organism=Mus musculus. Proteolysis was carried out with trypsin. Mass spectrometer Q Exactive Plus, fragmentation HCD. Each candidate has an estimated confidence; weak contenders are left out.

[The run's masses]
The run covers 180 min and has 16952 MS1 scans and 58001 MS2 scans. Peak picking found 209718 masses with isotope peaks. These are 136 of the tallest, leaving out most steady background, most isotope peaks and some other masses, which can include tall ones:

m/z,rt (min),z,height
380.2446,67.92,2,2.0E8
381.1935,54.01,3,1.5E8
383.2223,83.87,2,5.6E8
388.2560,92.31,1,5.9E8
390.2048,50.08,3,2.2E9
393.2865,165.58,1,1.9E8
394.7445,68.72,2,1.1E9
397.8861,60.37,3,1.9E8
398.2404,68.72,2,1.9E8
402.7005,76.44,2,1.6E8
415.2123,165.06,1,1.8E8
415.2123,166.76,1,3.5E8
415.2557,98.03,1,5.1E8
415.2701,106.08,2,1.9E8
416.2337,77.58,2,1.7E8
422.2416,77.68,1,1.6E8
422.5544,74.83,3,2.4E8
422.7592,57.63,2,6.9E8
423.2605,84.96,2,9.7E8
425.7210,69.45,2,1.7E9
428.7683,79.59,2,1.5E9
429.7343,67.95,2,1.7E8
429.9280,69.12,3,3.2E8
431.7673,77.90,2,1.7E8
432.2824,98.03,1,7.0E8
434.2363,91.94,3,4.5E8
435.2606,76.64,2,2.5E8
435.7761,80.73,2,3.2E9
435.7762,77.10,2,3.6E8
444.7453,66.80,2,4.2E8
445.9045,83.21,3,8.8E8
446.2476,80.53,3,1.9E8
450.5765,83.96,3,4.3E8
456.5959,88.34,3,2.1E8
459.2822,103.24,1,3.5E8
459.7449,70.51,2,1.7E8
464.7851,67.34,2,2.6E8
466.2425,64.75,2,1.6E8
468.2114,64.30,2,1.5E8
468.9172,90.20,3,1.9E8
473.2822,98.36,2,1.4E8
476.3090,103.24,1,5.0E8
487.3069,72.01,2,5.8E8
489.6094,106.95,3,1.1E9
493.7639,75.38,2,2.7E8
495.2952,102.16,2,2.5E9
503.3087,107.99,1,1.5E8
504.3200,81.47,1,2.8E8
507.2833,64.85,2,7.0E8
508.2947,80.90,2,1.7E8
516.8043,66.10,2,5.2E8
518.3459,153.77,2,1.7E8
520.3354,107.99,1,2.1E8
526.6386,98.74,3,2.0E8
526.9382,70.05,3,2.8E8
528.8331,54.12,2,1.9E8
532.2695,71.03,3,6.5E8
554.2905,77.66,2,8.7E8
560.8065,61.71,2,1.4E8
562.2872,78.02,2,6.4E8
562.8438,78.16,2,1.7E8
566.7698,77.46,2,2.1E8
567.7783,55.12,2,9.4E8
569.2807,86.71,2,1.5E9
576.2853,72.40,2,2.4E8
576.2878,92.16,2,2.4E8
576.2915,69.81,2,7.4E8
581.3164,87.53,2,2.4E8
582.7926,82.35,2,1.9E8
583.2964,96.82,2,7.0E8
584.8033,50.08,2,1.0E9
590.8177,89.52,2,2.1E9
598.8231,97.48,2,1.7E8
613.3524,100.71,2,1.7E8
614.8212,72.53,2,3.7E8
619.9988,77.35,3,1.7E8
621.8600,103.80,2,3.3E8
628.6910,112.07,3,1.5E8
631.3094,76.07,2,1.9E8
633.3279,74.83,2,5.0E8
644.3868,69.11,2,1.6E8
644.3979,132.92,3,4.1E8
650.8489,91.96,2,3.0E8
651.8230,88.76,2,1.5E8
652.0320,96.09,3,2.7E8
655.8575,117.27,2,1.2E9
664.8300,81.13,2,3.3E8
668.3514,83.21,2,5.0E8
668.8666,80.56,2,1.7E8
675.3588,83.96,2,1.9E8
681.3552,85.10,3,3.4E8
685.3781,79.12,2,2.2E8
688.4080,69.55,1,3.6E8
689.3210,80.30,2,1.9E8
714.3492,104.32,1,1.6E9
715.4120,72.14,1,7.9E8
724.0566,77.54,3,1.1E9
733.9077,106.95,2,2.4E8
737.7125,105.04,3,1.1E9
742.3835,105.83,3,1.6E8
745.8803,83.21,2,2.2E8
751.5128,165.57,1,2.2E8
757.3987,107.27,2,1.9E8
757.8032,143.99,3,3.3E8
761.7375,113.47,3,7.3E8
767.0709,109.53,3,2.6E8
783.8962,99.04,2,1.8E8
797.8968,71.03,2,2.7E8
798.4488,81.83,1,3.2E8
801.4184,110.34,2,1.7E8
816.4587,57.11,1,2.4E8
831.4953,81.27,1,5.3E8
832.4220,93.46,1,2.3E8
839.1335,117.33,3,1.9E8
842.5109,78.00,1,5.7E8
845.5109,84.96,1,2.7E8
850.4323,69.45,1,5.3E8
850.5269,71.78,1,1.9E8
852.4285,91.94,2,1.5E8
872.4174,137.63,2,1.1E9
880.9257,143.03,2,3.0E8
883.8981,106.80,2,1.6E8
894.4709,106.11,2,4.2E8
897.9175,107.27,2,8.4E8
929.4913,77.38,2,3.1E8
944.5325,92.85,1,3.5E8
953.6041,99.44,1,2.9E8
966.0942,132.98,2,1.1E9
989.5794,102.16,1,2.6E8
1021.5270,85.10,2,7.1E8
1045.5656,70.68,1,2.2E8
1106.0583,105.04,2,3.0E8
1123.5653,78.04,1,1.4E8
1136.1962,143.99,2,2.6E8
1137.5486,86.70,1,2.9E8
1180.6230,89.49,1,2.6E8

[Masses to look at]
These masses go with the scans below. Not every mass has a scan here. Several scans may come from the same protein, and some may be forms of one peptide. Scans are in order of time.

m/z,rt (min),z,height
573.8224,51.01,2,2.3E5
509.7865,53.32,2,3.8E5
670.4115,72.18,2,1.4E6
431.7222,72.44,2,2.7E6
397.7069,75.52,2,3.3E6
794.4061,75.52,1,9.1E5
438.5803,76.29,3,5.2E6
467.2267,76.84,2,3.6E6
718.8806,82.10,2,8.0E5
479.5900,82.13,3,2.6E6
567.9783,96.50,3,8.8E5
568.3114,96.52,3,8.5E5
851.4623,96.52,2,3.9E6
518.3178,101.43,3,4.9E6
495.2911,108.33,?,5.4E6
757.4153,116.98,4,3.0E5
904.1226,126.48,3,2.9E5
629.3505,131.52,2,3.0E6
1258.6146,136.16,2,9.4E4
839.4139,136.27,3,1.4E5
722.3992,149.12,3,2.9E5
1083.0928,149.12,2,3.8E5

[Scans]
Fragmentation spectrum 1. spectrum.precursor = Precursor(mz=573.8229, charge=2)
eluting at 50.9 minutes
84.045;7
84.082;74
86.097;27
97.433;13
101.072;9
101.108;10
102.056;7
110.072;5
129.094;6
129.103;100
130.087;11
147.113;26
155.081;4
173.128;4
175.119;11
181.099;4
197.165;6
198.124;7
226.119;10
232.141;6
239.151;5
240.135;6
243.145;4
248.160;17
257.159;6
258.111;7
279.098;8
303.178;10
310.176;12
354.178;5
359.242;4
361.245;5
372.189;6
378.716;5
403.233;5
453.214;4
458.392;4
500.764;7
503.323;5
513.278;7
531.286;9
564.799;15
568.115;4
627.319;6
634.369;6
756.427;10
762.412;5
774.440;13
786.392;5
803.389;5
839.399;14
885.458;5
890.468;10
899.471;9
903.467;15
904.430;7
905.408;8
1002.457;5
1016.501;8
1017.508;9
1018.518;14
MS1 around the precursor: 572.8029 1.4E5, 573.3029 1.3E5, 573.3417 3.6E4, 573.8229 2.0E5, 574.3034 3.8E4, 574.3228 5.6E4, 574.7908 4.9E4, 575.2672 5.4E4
Ion assignments: y1 +K = 147.113, y2 +T = 248.160, y3 +L = 361.245, y5 +AA = 503.323, y6 +M = 634.369, y7 +Q = 762.412, y8 +Q = 890.468, y9 +Q = 1018.518, b2 +KQ = 257.159, b4 +QQ = 513.278, b7 +MAA = 786.392, b8 +L = 899.471, b9^2+ +T = 500.764, y1-H2O = 129.103, y1-NH3 = 130.087, b2-H2O = 239.151, b2-NH3 = 240.135, a1 = 101.108, imm(Q-NH3) = 84.045, imm(K-NH3) = 84.082, imm(L/I) = 86.097, imm(Q) = 101.072
Candidates:
* KQQQMAALTK: very high
From: Structural maintenance of chromosomes flexible hinge domain-containing protein 1 (Smchd1, Q6P5D8)

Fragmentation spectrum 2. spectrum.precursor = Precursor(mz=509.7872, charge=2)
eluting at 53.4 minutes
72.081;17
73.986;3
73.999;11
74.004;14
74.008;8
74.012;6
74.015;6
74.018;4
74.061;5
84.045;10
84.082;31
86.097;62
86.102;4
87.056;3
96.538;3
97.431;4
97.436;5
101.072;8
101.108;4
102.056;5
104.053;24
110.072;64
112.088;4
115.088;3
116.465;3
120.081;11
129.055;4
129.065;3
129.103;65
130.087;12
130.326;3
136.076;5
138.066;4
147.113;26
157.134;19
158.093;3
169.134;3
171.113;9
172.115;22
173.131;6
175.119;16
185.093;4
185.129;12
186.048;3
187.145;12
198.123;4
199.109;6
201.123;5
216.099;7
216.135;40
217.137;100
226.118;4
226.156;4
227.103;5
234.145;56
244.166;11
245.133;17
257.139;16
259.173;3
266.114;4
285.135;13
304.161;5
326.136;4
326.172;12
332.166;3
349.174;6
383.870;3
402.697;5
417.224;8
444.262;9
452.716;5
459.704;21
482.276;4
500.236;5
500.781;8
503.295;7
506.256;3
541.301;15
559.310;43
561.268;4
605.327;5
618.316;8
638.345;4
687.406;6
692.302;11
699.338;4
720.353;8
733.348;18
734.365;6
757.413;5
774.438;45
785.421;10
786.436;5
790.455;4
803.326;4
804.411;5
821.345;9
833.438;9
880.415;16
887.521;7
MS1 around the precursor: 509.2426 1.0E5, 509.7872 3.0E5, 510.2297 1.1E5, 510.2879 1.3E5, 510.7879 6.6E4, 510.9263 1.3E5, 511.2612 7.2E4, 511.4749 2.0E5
Ion assignments: y1 +K = 147.113, y2 +S = 234.145, y3 +D = 349.174, y5 +PI = 559.310, y6 +K = 687.406, y7 +S = 774.438, y8 +I = 887.521, y8^2+ = 444.262, b2 +MI = 245.133, b3 +S = 332.166, b7 = 785.421, y1-H2O = 129.103, y1-NH3 = 130.087, y2-H2O = 216.135, y5-H2O = 541.301, y7-NH3 = 757.413, a2 = 217.137, precursor-H2O^2+ = 500.781, IS-CO internal = 173.131, IS internal = 201.123, KP internal = 226.156, PID internal = 326.172, imm(K-NH3) = 84.082, imm(L/I) = 86.097, imm(K) = 101.108, imm(M) = 104.053
Candidates:
* MISKPIDSK: very high
From: Structural maintenance of chromosomes flexible hinge domain-containing protein 1 (Smchd1, Q6P5D8)

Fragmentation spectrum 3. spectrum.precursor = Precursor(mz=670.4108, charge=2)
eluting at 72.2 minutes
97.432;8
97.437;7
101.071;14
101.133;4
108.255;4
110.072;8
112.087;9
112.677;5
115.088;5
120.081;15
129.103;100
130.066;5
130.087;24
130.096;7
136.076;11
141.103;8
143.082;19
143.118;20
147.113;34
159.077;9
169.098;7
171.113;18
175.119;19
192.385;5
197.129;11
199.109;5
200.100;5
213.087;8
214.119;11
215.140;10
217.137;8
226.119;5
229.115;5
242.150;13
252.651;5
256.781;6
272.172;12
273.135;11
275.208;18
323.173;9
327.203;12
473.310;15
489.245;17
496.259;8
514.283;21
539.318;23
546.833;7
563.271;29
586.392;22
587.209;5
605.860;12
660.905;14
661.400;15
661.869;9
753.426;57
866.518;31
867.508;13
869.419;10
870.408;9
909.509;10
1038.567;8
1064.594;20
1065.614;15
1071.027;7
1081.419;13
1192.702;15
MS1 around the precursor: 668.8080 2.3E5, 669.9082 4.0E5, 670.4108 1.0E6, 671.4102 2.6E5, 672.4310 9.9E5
Ion assignments: y1 +K = 147.113, y2 +K = 275.208, y4 +PT = 473.310, y5 +L = 586.392, b2 +GI = 171.113, b7 = 753.426, b8 +L = 866.518, b11 +PTK = 1192.702, y1-H2O = 129.103, y1-NH3 = 130.087, a2 = 143.118, precursor-H2O^2+ = 660.905, precursor-NH3^2+ = 661.400, PTK internal = 327.203, imm(R-NH3) = 112.087
Candidates:
* GIITRPDLPTKK with an M+1 precursor: moderate
From: Structural maintenance of chromosomes flexible hinge domain-containing protein 1 (Smchd1, Q6P5D8), if the peptide is right

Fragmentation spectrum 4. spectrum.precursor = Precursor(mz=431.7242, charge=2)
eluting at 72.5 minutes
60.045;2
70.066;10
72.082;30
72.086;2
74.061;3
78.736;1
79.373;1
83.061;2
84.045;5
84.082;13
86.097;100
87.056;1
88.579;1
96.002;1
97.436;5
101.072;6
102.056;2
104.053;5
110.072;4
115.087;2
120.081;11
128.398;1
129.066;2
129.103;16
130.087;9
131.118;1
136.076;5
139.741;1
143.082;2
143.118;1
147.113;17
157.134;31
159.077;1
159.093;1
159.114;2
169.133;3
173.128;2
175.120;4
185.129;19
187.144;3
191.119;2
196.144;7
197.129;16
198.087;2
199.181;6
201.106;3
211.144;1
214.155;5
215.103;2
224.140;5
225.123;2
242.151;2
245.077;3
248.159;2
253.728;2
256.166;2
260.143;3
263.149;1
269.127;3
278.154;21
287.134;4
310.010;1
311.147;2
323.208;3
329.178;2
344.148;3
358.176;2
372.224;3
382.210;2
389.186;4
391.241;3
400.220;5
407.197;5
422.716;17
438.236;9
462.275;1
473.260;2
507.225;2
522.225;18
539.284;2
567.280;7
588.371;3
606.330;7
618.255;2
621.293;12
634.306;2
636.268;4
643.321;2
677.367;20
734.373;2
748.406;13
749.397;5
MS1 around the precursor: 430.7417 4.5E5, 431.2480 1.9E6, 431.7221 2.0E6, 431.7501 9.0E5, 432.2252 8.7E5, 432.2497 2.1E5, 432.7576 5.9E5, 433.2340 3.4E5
Ion assignments: y1 +K = 147.113, y2 +M = 278.154, y3 +E = 407.197, y4 +D = 522.225, y5 +V = 621.293, y5^2+ = 311.147, y6 +L = 734.373, b2 +QL = 242.151, y1-H2O = 129.103, y1-NH3 = 130.087, y2-H2O = 260.143, y3-H2O = 389.186, b2-H2O = 224.140, b2-NH3 = 225.123, b3-H2O = 323.208, b4-H2O = 438.236, b5-H2O = 567.280, a1 = 101.072, a2 = 214.155, precursor-H2O^2+ = 422.716, VD internal = 215.103, DE internal = 245.077, VDE internal = 344.148, imm(V) = 72.082, imm(E-H2O) = 84.045, imm(K-NH3) = 84.082, imm(L/I) = 86.097, imm(E) = 102.056, imm(M) = 104.053
Candidates:
* QLVDEMK: very high
From: Structural maintenance of chromosomes flexible hinge domain-containing protein 1 (Smchd1, Q6P5D8)
Likely also present: LAAGSAIMK, charge 2, m/z 431.25; its peaks: b2 = 185.129, b3 = 256.166, y3 = 391.241, b5 = 400.220, y4 = 462.275, y6 = 606.330, y7 = 677.367, y8 = 748.406

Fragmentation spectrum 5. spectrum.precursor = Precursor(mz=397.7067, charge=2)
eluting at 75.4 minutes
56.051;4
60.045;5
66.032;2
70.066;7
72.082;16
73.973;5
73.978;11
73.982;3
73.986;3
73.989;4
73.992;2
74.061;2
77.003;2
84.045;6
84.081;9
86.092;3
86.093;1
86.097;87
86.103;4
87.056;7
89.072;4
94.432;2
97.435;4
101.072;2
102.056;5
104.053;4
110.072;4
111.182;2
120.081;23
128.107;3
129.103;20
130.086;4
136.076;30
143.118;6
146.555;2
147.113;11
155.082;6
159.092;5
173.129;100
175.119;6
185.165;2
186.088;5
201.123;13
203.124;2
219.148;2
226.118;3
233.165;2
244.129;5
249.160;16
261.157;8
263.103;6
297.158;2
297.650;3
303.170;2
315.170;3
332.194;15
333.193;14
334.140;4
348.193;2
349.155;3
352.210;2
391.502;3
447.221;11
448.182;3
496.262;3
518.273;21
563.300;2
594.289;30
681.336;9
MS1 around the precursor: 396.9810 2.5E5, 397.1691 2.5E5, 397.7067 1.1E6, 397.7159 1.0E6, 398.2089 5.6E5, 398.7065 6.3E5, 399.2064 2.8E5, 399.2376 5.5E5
Ion assignments: y1 +K = 147.113, y2 +N = 261.157, y3 +A = 332.194, y4 +D = 447.221, y5 +F = 594.289, y5^2+ = 297.650, b2 +SL = 201.123, b3 +F = 348.193, y1-H2O = 129.103, y1-NH3 = 130.086, y2-NH3 = 244.129, y3-NH3 = 315.170, a1 = 60.045, a2 = 173.129, AN internal = 186.088, FD internal = 263.103, FDA internal = 334.140, FDAN internal = 448.182, imm(K-NH3) = 84.081, imm(L/I) = 86.097, imm(N) = 87.056, imm(F) = 120.081
Candidates:
* SLFDANK: very high
From: Structural maintenance of chromosomes flexible hinge domain-containing protein 1 (Smchd1, Q6P5D8)

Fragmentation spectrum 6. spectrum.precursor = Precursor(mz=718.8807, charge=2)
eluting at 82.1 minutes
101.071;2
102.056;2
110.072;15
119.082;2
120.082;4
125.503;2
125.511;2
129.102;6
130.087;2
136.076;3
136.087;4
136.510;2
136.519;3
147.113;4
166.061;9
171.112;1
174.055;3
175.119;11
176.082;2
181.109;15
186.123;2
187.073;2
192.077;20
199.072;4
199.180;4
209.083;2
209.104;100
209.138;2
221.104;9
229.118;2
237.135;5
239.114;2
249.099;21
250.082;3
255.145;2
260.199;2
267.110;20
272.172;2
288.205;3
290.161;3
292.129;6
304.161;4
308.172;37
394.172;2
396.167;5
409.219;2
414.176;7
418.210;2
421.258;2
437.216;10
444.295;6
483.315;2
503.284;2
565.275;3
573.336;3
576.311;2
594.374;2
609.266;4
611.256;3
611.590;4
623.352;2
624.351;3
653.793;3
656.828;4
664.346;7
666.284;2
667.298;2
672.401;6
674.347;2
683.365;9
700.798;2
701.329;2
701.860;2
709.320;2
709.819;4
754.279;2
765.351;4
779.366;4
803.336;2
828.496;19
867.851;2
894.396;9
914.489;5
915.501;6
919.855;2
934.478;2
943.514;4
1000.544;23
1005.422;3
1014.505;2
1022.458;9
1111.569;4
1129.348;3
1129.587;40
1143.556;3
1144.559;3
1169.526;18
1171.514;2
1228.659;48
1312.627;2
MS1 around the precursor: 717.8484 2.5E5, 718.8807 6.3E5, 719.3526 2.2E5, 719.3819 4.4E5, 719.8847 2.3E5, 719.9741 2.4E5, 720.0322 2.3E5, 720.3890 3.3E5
Ion assignments: y1 +R = 175.119, y2 +I = 288.205, y4 +GV = 444.295, y5 +E = 573.336, y6 +V = 672.401, y8 +GV = 828.496, y9 +D = 943.514, y10 +G = 1000.544, y11 +E = 1129.587, y12 +V = 1228.659, y13^2+ +H = 683.365, b2 +AH = 209.104, b3 +V = 308.172, b4 +E = 437.216, b6 +GD = 609.266, b7 +G = 666.284, b8 +V = 765.351, y11-H2O = 1111.569, y13-H2O^2+ = 674.347, b3-H2O = 290.161, a2 = 181.109, a4 = 409.219, EG internal = 187.073, VE internal = 229.118, HV internal = 237.135, imm(E) = 102.056, imm(H) = 110.072
Candidates:
* AHVEGDGVVEGVIR: very high
From: Structural maintenance of chromosomes flexible hinge domain-containing protein 1 (Smchd1, Q6P5D8)
Likely also present: EHFQDDVFNER, charge 2, m/z 718.32; its peaks: b2 = 267.110, y2 = 304.161, b3 = 414.176, y4 = 565.275, y5 = 664.346, y6 = 779.366, y7 = 894.396, y8 = 1022.458, y9 = 1169.526

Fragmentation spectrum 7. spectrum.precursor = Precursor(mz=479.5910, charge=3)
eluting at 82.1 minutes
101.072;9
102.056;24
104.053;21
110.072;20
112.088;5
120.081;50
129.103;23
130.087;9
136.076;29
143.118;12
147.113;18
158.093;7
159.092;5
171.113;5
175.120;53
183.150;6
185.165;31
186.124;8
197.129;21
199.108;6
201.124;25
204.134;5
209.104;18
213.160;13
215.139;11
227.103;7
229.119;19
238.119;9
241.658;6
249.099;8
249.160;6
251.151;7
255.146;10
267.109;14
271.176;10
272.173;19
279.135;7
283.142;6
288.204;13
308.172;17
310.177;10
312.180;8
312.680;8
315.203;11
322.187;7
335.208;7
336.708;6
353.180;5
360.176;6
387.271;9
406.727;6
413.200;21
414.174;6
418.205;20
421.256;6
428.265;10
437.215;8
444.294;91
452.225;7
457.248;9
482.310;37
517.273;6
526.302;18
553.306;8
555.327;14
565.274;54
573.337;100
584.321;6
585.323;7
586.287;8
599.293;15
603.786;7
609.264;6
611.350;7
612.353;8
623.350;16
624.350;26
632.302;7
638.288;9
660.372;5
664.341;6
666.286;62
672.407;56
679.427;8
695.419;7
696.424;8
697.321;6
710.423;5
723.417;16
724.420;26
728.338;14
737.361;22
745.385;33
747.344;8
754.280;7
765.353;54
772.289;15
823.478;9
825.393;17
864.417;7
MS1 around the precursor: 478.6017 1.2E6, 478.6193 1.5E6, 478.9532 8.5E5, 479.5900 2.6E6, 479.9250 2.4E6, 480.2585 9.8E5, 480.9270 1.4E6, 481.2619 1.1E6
The same neutral mass as scan 6, at another charge and at about the same time. The peaks in common include that scan's b6, b7, b8, y1, y2, y4, y5 and y6.
Ion assignments: y1 +R = 175.120, y2 +I = 288.204, y3 +V = 387.271, y4 +G = 444.294, y5 +E = 573.337, y6 +V = 672.407, y6^2+ = 336.708, b2 +AH = 209.104, b3 +V = 308.172, b4 +E = 437.215, b6 +GD = 609.264, b7 +G = 666.286, b8 +V = 765.353, b9 +V = 864.417, y1-NH3 = 158.093, y2-NH3 = 271.176, y5-H2O = 555.327, b8-H2O = 747.344, a7 = 638.288, a8 = 737.361, imm(E) = 102.056, imm(H) = 110.072, imm(R-NH3) = 112.088
Candidates:
* AHVEGDGVVEGVIR: very high
From: Structural maintenance of chromosomes flexible hinge domain-containing protein 1 (Smchd1, Q6P5D8)

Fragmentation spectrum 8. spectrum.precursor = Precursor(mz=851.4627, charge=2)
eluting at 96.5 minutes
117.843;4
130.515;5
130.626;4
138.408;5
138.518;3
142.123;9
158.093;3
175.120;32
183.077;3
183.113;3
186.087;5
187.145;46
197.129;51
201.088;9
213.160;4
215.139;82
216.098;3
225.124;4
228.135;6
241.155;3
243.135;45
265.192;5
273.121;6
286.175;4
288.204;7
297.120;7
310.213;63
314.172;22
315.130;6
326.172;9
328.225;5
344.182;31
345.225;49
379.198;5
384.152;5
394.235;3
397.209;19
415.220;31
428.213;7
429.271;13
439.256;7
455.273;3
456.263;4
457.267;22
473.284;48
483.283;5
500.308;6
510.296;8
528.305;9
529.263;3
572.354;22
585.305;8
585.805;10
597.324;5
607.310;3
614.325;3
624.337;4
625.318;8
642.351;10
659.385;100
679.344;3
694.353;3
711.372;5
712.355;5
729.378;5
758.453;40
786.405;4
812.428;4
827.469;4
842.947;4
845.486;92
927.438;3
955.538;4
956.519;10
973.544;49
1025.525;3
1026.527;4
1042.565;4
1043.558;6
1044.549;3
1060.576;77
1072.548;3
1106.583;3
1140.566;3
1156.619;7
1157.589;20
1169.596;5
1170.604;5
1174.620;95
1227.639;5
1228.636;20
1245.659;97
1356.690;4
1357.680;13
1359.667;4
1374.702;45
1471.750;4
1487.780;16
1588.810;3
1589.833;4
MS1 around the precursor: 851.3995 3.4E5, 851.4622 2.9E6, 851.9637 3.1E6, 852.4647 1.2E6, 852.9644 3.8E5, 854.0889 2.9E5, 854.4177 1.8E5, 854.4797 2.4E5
Ion assignments: y1 +R = 175.120, y2 +I = 288.204, y3 +G = 345.225, y4 +Q = 473.284, y5 +V = 572.354, y6 +S = 659.385, y7 +V = 758.453, y8 +S = 845.486, y9 +Q = 973.544, y10 +S = 1060.576, y11 +N = 1174.620, y12 +A = 1245.659, y13 +E = 1374.702, y14 +L = 1487.780, b2 +IT = 215.139, b3 +L = 328.225, b4 +E = 457.267, b5 +A = 528.305, b6 +N = 642.351, b7 +S = 729.378, y1-NH3 = 158.093, y4-H2O = 455.273, y8-H2O = 827.469, y9-H2O = 955.538, y9-NH3 = 956.519, y10-H2O = 1042.565, y10-NH3 = 1043.558, y11-H2O = 1156.619, y11-NH3 = 1157.589, y12-H2O = 1227.639, y12-NH3 = 1228.636, y12-H2O^2+ = 614.325, y13-H2O = 1356.690, y13-NH3^2+ = 679.344, y15-NH3^2+ = 786.405, b2-H2O = 197.129, b3-H2O = 310.213, b4-H2O = 439.256, b5-H2O = 510.296, b6-H2O = 624.337, b6-NH3 = 625.318, b7-H2O = 711.372, b7-NH3 = 712.355, b9-NH3 = 927.438, b10-H2O = 1025.525, a2 = 187.145, a4 = 429.271, a5 = 500.308, precursor-NH3^2+ = 842.947, EA-H2O internal = 183.077, AN internal = 186.087, EA internal = 201.088, SQ internal = 216.098, LE-H2O internal = 225.124, VQ internal = 228.135, LE internal = 243.135, ANS internal = 273.121, VSV internal = 286.175, EAN-H2O internal = 297.120, LEA internal = 314.172, EAN internal = 315.130, TLE-H2O internal = 326.172, TLE internal = 344.182, TLEA internal = 415.220, LEAN internal = 428.213, b10-H2O isotope = 1026.527
Candidates:
* ITLEANSQSVSVQGIR: very high
From: Structural maintenance of chromosomes flexible hinge domain-containing protein 1 (Smchd1, Q6P5D8)

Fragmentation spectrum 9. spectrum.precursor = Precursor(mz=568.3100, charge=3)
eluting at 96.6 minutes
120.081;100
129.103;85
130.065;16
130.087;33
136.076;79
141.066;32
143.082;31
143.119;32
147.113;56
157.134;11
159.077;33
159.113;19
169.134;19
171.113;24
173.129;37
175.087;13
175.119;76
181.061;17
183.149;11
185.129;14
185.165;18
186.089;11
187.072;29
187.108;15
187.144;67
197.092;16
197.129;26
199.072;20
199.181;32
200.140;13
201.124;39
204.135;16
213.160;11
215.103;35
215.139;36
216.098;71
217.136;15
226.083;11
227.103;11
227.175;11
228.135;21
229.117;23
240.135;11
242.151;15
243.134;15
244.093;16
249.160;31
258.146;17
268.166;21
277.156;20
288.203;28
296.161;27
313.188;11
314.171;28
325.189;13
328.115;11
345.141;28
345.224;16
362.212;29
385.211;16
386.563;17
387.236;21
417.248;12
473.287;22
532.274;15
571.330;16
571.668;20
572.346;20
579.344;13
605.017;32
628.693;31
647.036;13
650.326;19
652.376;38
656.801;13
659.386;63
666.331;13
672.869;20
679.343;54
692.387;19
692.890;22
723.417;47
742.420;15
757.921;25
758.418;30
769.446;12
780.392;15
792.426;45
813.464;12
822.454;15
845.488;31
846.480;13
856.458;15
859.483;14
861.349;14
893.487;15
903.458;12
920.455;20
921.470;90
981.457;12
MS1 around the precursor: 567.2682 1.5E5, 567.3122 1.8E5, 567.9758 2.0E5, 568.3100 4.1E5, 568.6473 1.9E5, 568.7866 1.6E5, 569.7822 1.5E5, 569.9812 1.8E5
Ion assignments: y1 +R = 175.119, y2 +I = 288.203, y3 +G = 345.224, y4 +Q = 473.287, y5 +V = 572.346, y6 +S = 659.386, y8 +SV = 845.488, b2 +IT = 215.139, y13-NH3^2+ = 679.343, b2-H2O = 197.129, a2 = 187.144
Candidates:
* ITLEANSQSVSVQGIR with an M+1 precursor: high
* ITLEAN(+0.98)SQSVSVQGIR: very low
The extra dalton could be deamidation or an isotope peak.
From: Structural maintenance of chromosomes flexible hinge domain-containing protein 1 (Smchd1, Q6P5D8)

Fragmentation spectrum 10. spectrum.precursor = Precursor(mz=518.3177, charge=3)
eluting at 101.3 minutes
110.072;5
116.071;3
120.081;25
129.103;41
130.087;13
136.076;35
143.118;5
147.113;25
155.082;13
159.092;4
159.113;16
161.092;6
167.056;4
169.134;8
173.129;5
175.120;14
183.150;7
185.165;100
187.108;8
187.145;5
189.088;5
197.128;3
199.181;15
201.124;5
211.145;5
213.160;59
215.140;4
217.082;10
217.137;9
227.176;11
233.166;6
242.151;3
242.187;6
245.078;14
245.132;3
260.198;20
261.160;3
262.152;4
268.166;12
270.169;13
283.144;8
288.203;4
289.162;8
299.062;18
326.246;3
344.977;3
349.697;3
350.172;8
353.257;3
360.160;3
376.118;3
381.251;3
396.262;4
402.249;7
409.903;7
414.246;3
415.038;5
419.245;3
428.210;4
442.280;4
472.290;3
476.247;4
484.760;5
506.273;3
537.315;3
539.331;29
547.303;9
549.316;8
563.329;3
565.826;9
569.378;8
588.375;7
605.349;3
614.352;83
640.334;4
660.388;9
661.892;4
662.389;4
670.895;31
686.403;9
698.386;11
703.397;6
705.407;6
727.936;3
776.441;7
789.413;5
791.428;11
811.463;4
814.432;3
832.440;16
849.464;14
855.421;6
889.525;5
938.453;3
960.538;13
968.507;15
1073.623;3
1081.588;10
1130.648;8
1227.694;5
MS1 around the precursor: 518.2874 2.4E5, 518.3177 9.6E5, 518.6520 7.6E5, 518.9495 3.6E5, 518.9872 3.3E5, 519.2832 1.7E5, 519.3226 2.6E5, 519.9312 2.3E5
Ion assignments: y1 +K = 147.113, y2 +L = 260.198, y3^2+ +I = 187.145, y5 +SQ = 588.375, y6 +D = 703.397, y7 +E = 832.440, y8 +K = 960.538, y9 +L = 1073.623, y9^2+ = 537.315, y10 +G = 1130.648, y10^2+ = 565.826, y11 +P = 1227.694, y11^2+ = 614.352, y11^3+ = 409.903, y12^2+ +L = 670.895, b2 +VI = 213.160, b3 +L = 326.246, y1-H2O = 129.103, y1-NH3 = 130.087, y2-H2O = 242.187, y7-H2O = 814.432, y11-H2O^2+ = 605.349, y12-H2O^2+ = 661.892, a2 = 185.165, PG internal = 155.082, LP-CO internal = 183.150, IL-CO internal = 199.181, LP internal = 211.145, ED-CO internal = 217.082, IL internal = 227.176, QI internal = 242.151, ED internal = 245.078, LPG internal = 268.166, ILPG internal = 381.251, PGLK internal = 396.262, PGLKED internal = 640.334, y12-H2O^2+ isotope = 662.389
Candidates:
* VILPGLKEDSQILK: very high
From: Structural maintenance of chromosomes flexible hinge domain-containing protein 1 (Smchd1, Q6P5D8)

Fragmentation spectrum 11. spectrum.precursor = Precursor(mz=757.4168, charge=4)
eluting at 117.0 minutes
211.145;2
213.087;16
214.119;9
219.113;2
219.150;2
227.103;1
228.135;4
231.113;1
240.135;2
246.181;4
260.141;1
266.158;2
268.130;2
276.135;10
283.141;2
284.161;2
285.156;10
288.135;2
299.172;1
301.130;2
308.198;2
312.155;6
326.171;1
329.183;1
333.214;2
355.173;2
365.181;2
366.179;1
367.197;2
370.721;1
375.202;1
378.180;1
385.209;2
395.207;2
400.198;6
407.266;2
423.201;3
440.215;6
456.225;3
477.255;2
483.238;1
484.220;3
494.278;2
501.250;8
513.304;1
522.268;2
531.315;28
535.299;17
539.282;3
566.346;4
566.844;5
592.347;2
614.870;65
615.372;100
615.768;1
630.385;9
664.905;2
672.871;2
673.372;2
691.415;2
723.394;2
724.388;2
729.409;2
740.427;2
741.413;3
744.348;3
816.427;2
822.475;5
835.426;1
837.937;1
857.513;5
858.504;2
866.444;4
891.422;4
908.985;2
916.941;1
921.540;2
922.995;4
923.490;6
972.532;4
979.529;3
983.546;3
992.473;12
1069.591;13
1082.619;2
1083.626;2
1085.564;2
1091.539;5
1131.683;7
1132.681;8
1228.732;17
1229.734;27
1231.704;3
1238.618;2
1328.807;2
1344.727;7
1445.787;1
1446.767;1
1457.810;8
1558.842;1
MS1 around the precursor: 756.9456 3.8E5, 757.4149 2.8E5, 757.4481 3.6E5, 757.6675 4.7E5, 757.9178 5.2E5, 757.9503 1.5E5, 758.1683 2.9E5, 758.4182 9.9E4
Ion assignments: y2 +VK = 246.181, y3 +S = 333.214, y5 +PT = 531.315, y5^2+ = 266.158, y6 +V = 630.385, y8 +VQ = 857.513, y9 +D = 972.532, y10 +P = 1069.591, y10^2+ = 535.299, b2 +VN = 214.119, b3 +W = 400.198, b4 +T = 501.250, b14^2+ = 837.937, b15^2+ +G = 866.444, b16^2+ +L = 922.995, b17^2+ +L = 979.529, b19^2+ +PD = 1085.564, y5-H2O = 513.304, y7-H2O = 740.427, y7-NH3 = 741.413, y7-H2O^2+ = 370.721, b4-H2O = 483.238, b4-NH3 = 484.220, VQG internal = 285.156, QGL internal = 299.172, PDV internal = 312.155, PEV internal = 326.171, VPTS internal = 385.209, KEH internal = 395.207, PEVN internal = 440.215, PDVQV internal = 539.282, b16^2+ isotope = 923.490
Candidates:
* VNWTPEVNKEHLVQGLLPDVQVPTSVK: very high
From: Structural maintenance of chromosomes flexible hinge domain-containing protein 1 (Smchd1, Q6P5D8)

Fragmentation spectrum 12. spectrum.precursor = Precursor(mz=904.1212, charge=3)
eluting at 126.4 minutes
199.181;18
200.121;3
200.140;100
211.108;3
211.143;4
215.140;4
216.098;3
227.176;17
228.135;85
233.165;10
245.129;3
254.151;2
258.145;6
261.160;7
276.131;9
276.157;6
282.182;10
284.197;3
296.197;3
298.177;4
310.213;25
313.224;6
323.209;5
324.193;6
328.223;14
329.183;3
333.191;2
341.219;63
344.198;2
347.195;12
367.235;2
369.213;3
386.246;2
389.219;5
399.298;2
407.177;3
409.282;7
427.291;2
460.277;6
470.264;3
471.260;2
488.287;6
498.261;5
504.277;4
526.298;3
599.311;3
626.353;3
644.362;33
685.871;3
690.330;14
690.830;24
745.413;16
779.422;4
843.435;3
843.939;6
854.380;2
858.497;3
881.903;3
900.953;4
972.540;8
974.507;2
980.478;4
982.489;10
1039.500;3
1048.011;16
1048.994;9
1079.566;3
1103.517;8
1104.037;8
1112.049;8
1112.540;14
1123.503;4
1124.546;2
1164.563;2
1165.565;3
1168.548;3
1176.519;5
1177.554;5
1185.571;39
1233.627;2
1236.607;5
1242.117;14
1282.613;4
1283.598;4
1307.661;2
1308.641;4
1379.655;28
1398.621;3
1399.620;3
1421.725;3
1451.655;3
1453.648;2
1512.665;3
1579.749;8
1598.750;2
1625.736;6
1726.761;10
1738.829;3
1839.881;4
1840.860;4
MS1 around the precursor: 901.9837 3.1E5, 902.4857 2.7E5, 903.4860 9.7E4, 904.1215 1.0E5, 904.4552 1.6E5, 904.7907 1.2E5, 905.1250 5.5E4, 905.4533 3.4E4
Ion assignments: y2 +EK = 276.157, y3 +A = 347.195, y4 +L = 460.277, y6 +PS = 644.362, y7 +T = 745.413, y8 +I = 858.497, y9 +N = 972.540, y15^2+ = 843.435, y16^2+ +D = 900.953, y17^2+ +Y = 982.489, y18^2+ +M = 1048.011, y19^2+ +Q = 1112.049, y20^2+ +F = 1185.571, y21^2+ +I = 1242.117, b2 +NL = 228.135, b3 +I = 341.219, b4 +F = 488.287, b13 = 1625.736, b14 +I = 1738.829, b22^2+ = 1282.613, y2-H2O = 258.145, y3-H2O = 329.183, y6-H2O = 626.353, y18-NH3^2+ = 1039.500, y19-NH3^2+ = 1103.517, b2-NH3 = 211.108, b3-H2O = 323.209, b3-NH3 = 324.193, b4-NH3 = 471.260, a2 = 200.140, a3 = 313.224, LI-CO internal = 199.181, IT internal = 215.140, LI internal = 227.176, IF-CO internal = 233.165, IF internal = 261.160, PSL internal = 298.177, PSLA internal = 369.213, IFQ internal = 389.219, FQM internal = 407.177, EINI internal = 470.264, PSLAE internal = 498.261, y15^2+ isotope = 843.939
Candidates:
* NLIFQMYDEGEREINITPSLAEK: very high
From: Structural maintenance of chromosomes flexible hinge domain-containing protein 1 (Smchd1, Q6P5D8)

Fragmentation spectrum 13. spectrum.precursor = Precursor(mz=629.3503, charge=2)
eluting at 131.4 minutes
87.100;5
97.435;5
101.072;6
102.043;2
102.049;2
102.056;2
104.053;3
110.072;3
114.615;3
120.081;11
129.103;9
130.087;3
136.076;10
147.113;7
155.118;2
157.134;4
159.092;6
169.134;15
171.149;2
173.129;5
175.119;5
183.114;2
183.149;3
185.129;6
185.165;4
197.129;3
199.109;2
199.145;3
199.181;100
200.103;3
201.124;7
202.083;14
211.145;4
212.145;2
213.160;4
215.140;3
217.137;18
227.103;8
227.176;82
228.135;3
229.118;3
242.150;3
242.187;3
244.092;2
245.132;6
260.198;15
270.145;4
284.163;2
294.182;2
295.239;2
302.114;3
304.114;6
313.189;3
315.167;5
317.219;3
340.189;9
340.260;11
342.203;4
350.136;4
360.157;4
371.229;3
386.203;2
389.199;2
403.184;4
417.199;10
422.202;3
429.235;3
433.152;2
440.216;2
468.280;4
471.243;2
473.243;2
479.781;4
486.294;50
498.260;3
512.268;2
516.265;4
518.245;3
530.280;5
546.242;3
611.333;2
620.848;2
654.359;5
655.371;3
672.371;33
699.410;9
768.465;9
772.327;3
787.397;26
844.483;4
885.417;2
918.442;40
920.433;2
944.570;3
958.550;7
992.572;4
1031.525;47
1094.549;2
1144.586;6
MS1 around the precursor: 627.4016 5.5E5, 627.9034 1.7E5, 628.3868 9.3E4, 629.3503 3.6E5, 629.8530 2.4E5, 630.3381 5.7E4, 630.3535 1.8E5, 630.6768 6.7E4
Ion assignments: y1 +K = 147.113, y2 +L = 260.198, y4 +PE = 486.294, y5 +W = 672.371, y6 +D = 787.397, y7 +M = 918.442, y8 +L = 1031.525, y8^2+ = 516.265, b2 +LL = 227.176, b3 +L = 340.260, y1-H2O = 129.103, y1-NH3 = 130.087, y2-H2O = 242.187, y3-H2O = 371.229, y4-H2O = 468.280, y5-H2O = 654.359, a2 = 199.181, PE-CO internal = 199.109, LM-CO internal = 217.137, PE internal = 227.103, LM internal = 245.132, DW internal = 302.114, PEL internal = 340.189, LMD internal = 360.157, MDW internal = 433.152, LLMD internal = 473.243, LMDW internal = 546.242, imm(E) = 102.056, imm(M) = 104.053, imm(W) = 159.092
Candidates:
* LLLMDWPELK: very high
From: Structural maintenance of chromosomes flexible hinge domain-containing protein 1 (Smchd1, Q6P5D8)

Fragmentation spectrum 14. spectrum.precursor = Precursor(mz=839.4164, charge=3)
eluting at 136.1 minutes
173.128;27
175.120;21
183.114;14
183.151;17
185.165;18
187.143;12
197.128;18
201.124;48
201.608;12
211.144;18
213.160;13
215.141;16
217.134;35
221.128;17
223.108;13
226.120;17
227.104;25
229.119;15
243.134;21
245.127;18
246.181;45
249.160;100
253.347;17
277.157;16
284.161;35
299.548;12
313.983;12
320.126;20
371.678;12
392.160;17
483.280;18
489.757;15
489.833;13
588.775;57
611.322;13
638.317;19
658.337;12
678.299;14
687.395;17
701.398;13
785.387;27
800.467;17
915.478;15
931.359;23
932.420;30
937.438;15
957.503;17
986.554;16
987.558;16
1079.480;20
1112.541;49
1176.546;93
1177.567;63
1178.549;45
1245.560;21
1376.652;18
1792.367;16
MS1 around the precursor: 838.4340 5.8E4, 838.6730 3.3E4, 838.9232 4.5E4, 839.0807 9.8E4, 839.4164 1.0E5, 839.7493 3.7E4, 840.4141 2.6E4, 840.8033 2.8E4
Ion assignments: y2 +VK = 246.181, y5 +YND = 638.317, y6 +F = 785.387, y7 +M(+15.99) = 932.420, y8 +F = 1079.480, y9 +P = 1176.546, y9^2+ = 588.775, y11 +SL = 1376.652, b2 +LS = 201.124, y9-CH4SO = 1112.541, b2-H2O = 183.114, b3-H2O = 284.161, b10-H2O = 957.503, a2 = 173.128
Candidates:
* LSTVSGTLESYSLPFM(+15.99)FYNDVK with an M+2 precursor: high
From: Structural maintenance of chromosomes flexible hinge domain-containing protein 1 (Smchd1, Q6P5D8)

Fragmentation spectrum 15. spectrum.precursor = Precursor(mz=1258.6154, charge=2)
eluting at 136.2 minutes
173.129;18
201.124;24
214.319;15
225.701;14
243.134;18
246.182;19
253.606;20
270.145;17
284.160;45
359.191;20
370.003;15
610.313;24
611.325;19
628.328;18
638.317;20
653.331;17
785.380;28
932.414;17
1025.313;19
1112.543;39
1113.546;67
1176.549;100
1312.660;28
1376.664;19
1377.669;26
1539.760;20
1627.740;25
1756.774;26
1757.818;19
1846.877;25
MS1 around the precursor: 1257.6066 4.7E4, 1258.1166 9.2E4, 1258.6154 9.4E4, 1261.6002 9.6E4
Ion assignments: y2 +VK = 246.182, y5 +YND = 638.317, y6 +F = 785.380, y7 +M(+15.99) = 932.414, y9 +PF = 1176.549, y11 +SL = 1376.664, b2 +LS = 201.124, y9-CH4SO = 1112.543, y11-CH4SO = 1312.660, b3-H2O = 284.160, b7-H2O = 628.328, a2 = 173.129, SGTL internal = 359.191, y9-CH4SO isotope = 1113.546, y11 isotope = 1377.669
Candidates:
* LSTVSGTLESYSLPFM(+15.99)FYNDVK with an M+2 precursor: high
From: Structural maintenance of chromosomes flexible hinge domain-containing protein 1 (Smchd1, Q6P5D8)

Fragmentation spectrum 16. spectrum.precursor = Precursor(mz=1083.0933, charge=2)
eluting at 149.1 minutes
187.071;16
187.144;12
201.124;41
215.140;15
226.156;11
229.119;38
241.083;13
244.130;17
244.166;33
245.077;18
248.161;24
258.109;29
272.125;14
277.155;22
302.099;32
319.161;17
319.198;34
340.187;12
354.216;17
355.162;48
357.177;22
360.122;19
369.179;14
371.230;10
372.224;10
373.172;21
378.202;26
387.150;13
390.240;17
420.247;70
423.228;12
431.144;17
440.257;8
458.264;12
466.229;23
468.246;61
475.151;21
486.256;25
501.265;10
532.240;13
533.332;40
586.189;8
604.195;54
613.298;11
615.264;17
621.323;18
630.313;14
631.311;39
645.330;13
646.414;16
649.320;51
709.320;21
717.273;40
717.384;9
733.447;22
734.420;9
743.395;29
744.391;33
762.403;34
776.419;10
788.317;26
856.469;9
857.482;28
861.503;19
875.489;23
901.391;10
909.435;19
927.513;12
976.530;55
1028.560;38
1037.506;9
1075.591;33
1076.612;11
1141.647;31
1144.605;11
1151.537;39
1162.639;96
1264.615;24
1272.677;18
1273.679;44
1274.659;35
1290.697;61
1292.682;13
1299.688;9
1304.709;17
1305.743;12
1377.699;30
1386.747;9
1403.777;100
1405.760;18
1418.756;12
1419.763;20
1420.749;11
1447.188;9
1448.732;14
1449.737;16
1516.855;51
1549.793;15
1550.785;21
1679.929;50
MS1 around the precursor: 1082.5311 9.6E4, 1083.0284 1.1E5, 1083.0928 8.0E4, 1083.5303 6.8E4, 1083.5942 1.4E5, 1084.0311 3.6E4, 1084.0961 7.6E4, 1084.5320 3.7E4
Ion assignments: y2 +TK = 248.161, y3 +A = 319.198, y4 +T = 420.247, y5 +L = 533.332, y6 +L = 646.414, y7 +S = 733.447, y8 +Q = 861.503, y9 +D = 976.530, y10 +V = 1075.591, y11 +S = 1162.639, y12 +Q = 1290.697, y13 +L = 1403.777, y14 +L = 1516.855, y15 +Y = 1679.929, b3 +DGV = 272.125, b4 +T = 373.172, b5 +L = 486.256, b6 +Y = 649.320, b7 +L = 762.403, b8 +L = 875.489, y12-H2O = 1272.677, y12-NH3 = 1273.679, y13-NH3 = 1386.747, b4-H2O = 355.162, b5-H2O = 468.246, b6-H2O = 631.311, b7-H2O = 744.391, b8-H2O = 857.482, a3 = 244.130, a5 = 458.264, a6 = 621.323, TL-CO internal = 187.144, VT internal = 201.124, TL internal = 215.140, LY internal = 277.155, GVTL internal = 371.230, TLY internal = 378.202, LYL internal = 390.240
Candidates:
* DGVTLYLLQSVDQSLLTATK: very high
From: Structural maintenance of chromosomes flexible hinge domain-containing protein 1 (Smchd1, Q6P5D8)

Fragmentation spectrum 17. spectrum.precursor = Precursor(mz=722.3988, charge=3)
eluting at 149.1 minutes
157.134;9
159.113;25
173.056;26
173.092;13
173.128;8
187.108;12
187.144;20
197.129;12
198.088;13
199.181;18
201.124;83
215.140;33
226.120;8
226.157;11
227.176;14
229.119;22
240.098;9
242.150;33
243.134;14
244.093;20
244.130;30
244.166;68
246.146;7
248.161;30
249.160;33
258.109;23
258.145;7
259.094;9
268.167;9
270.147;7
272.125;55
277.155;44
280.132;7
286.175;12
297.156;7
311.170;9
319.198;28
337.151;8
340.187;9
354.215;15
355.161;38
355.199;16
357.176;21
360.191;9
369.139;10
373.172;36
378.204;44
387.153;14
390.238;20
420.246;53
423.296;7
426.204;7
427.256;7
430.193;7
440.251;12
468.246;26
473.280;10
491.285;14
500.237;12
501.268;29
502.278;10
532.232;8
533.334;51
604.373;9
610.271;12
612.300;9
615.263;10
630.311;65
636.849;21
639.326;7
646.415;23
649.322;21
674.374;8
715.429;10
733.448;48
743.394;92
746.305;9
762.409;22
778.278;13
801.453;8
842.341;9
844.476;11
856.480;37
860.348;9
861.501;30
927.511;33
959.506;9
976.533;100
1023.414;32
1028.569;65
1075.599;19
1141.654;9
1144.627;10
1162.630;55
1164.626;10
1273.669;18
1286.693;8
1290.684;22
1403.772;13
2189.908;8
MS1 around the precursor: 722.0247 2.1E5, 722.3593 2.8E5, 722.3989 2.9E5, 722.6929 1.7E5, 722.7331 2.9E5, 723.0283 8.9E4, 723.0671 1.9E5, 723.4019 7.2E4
Same neutral mass as scan 16, in a different charge state and at about the same time. Recurring here: that scan's y6, y7, y8, y9, y10, y11, y12 and y13.
Ion assignments: y2 +TK = 248.161, y3 +A = 319.198, y4 +T = 420.246, y5 +L = 533.334, y6 +L = 646.415, y7 +S = 733.448, y8 +Q = 861.501, y9 +D = 976.533, y10 +V = 1075.599, y11 +S = 1162.630, y12 +Q = 1290.684, y13 +L = 1403.772, b2 +DG = 173.056, b3 +V = 272.125, b4 +T = 373.172, b6 +LY = 649.322, b7 +L = 762.409, y7-H2O = 715.429, y8-NH3 = 844.476, y9-NH3 = 959.506, y11-H2O = 1144.627, y12-NH3 = 1273.669, y12-H2O^2+ = 636.849, b4-H2O = 355.161, b5-H2O = 468.246, a3 = 244.130, GVT internal = 258.145, LTA-H2O internal = 268.167, LTA internal = 286.175, TLY-H2O internal = 360.191, TLY internal = 378.204, LYL internal = 390.238, QSVD internal = 430.193, TLYL internal = 491.285
Candidates:
* DGVTLYLLQSVDQSLLTATK: very high
From: Structural maintenance of chromosomes flexible hinge domain-containing protein 1 (Smchd1, Q6P5D8)
Likely also present: DLQEEMNYITAIIEEQPK, charge 3, m/z 722.02; its peaks: b2 = 229.119, y2 = 244.166, b3 = 357.176, y4 = 501.268, b5 = 615.263, y5 = 630.311, y6 = 743.394, b6 = 746.305, y7 = 856.480, b7 = 860.348, y8 = 927.511, b8 = 1023.414, y9 = 1028.569, y10 = 1141.654

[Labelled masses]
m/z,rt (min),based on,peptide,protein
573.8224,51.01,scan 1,KQQQMAALTK,Smchd1
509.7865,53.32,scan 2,MISKPIDSK,Smchd1
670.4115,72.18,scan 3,GIITRPDLPTKK with an M+1 precursor (uncertain),"Smchd1, if the peptide is right"
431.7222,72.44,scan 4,QLVDEMK,Smchd1
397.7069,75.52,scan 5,SLFDANK,Smchd1
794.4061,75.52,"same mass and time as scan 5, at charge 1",SLFDANK,Smchd1
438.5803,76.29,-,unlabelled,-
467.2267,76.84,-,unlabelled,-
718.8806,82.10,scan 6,AHVEGDGVVEGVIR,Smchd1
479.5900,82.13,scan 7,AHVEGDGVVEGVIR,Smchd1
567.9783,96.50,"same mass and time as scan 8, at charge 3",ITLEANSQSVSVQGIR,Smchd1
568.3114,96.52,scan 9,ITLEANSQSVSVQGIR with an M+1 precursor,Smchd1
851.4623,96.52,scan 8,ITLEANSQSVSVQGIR,Smchd1
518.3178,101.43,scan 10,VILPGLKEDSQILK,Smchd1
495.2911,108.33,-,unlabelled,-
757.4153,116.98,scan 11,VNWTPEVNKEHLVQGLLPDVQVPTSVK,Smchd1
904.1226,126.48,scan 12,NLIFQMYDEGEREINITPSLAEK,Smchd1
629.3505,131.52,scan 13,LLLMDWPELK,Smchd1
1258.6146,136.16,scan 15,LSTVSGTLESYSLPFM(+15.99)FYNDVK with an M+2 precursor,Smchd1
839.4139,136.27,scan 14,LSTVSGTLESYSLPFM(+15.99)FYNDVK with an M+2 precursor,Smchd1
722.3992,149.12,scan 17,DGVTLYLLQSVDQSLLTATK,Smchd1
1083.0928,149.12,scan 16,DGVTLYLLQSVDQSLLTATK,Smchd1

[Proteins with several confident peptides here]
- Scans 1, 2, 4, 5, 6, 7, 8, 9, 10, 11, 12, 13, 14, 15, 16 and 17: 12 peptides of Structural maintenance of chromosomes flexible hinge domain-containing protein 1 (Smchd1, Q6P5D8). These scans cover residues 93-112, 252-260, 415-428, 906-919, 1069-1091, 1094-1120, 1209-1224, 1258-1267, 1598-1629 and 1643-1656 of its 2007 residues. Scan 3 may belong here too.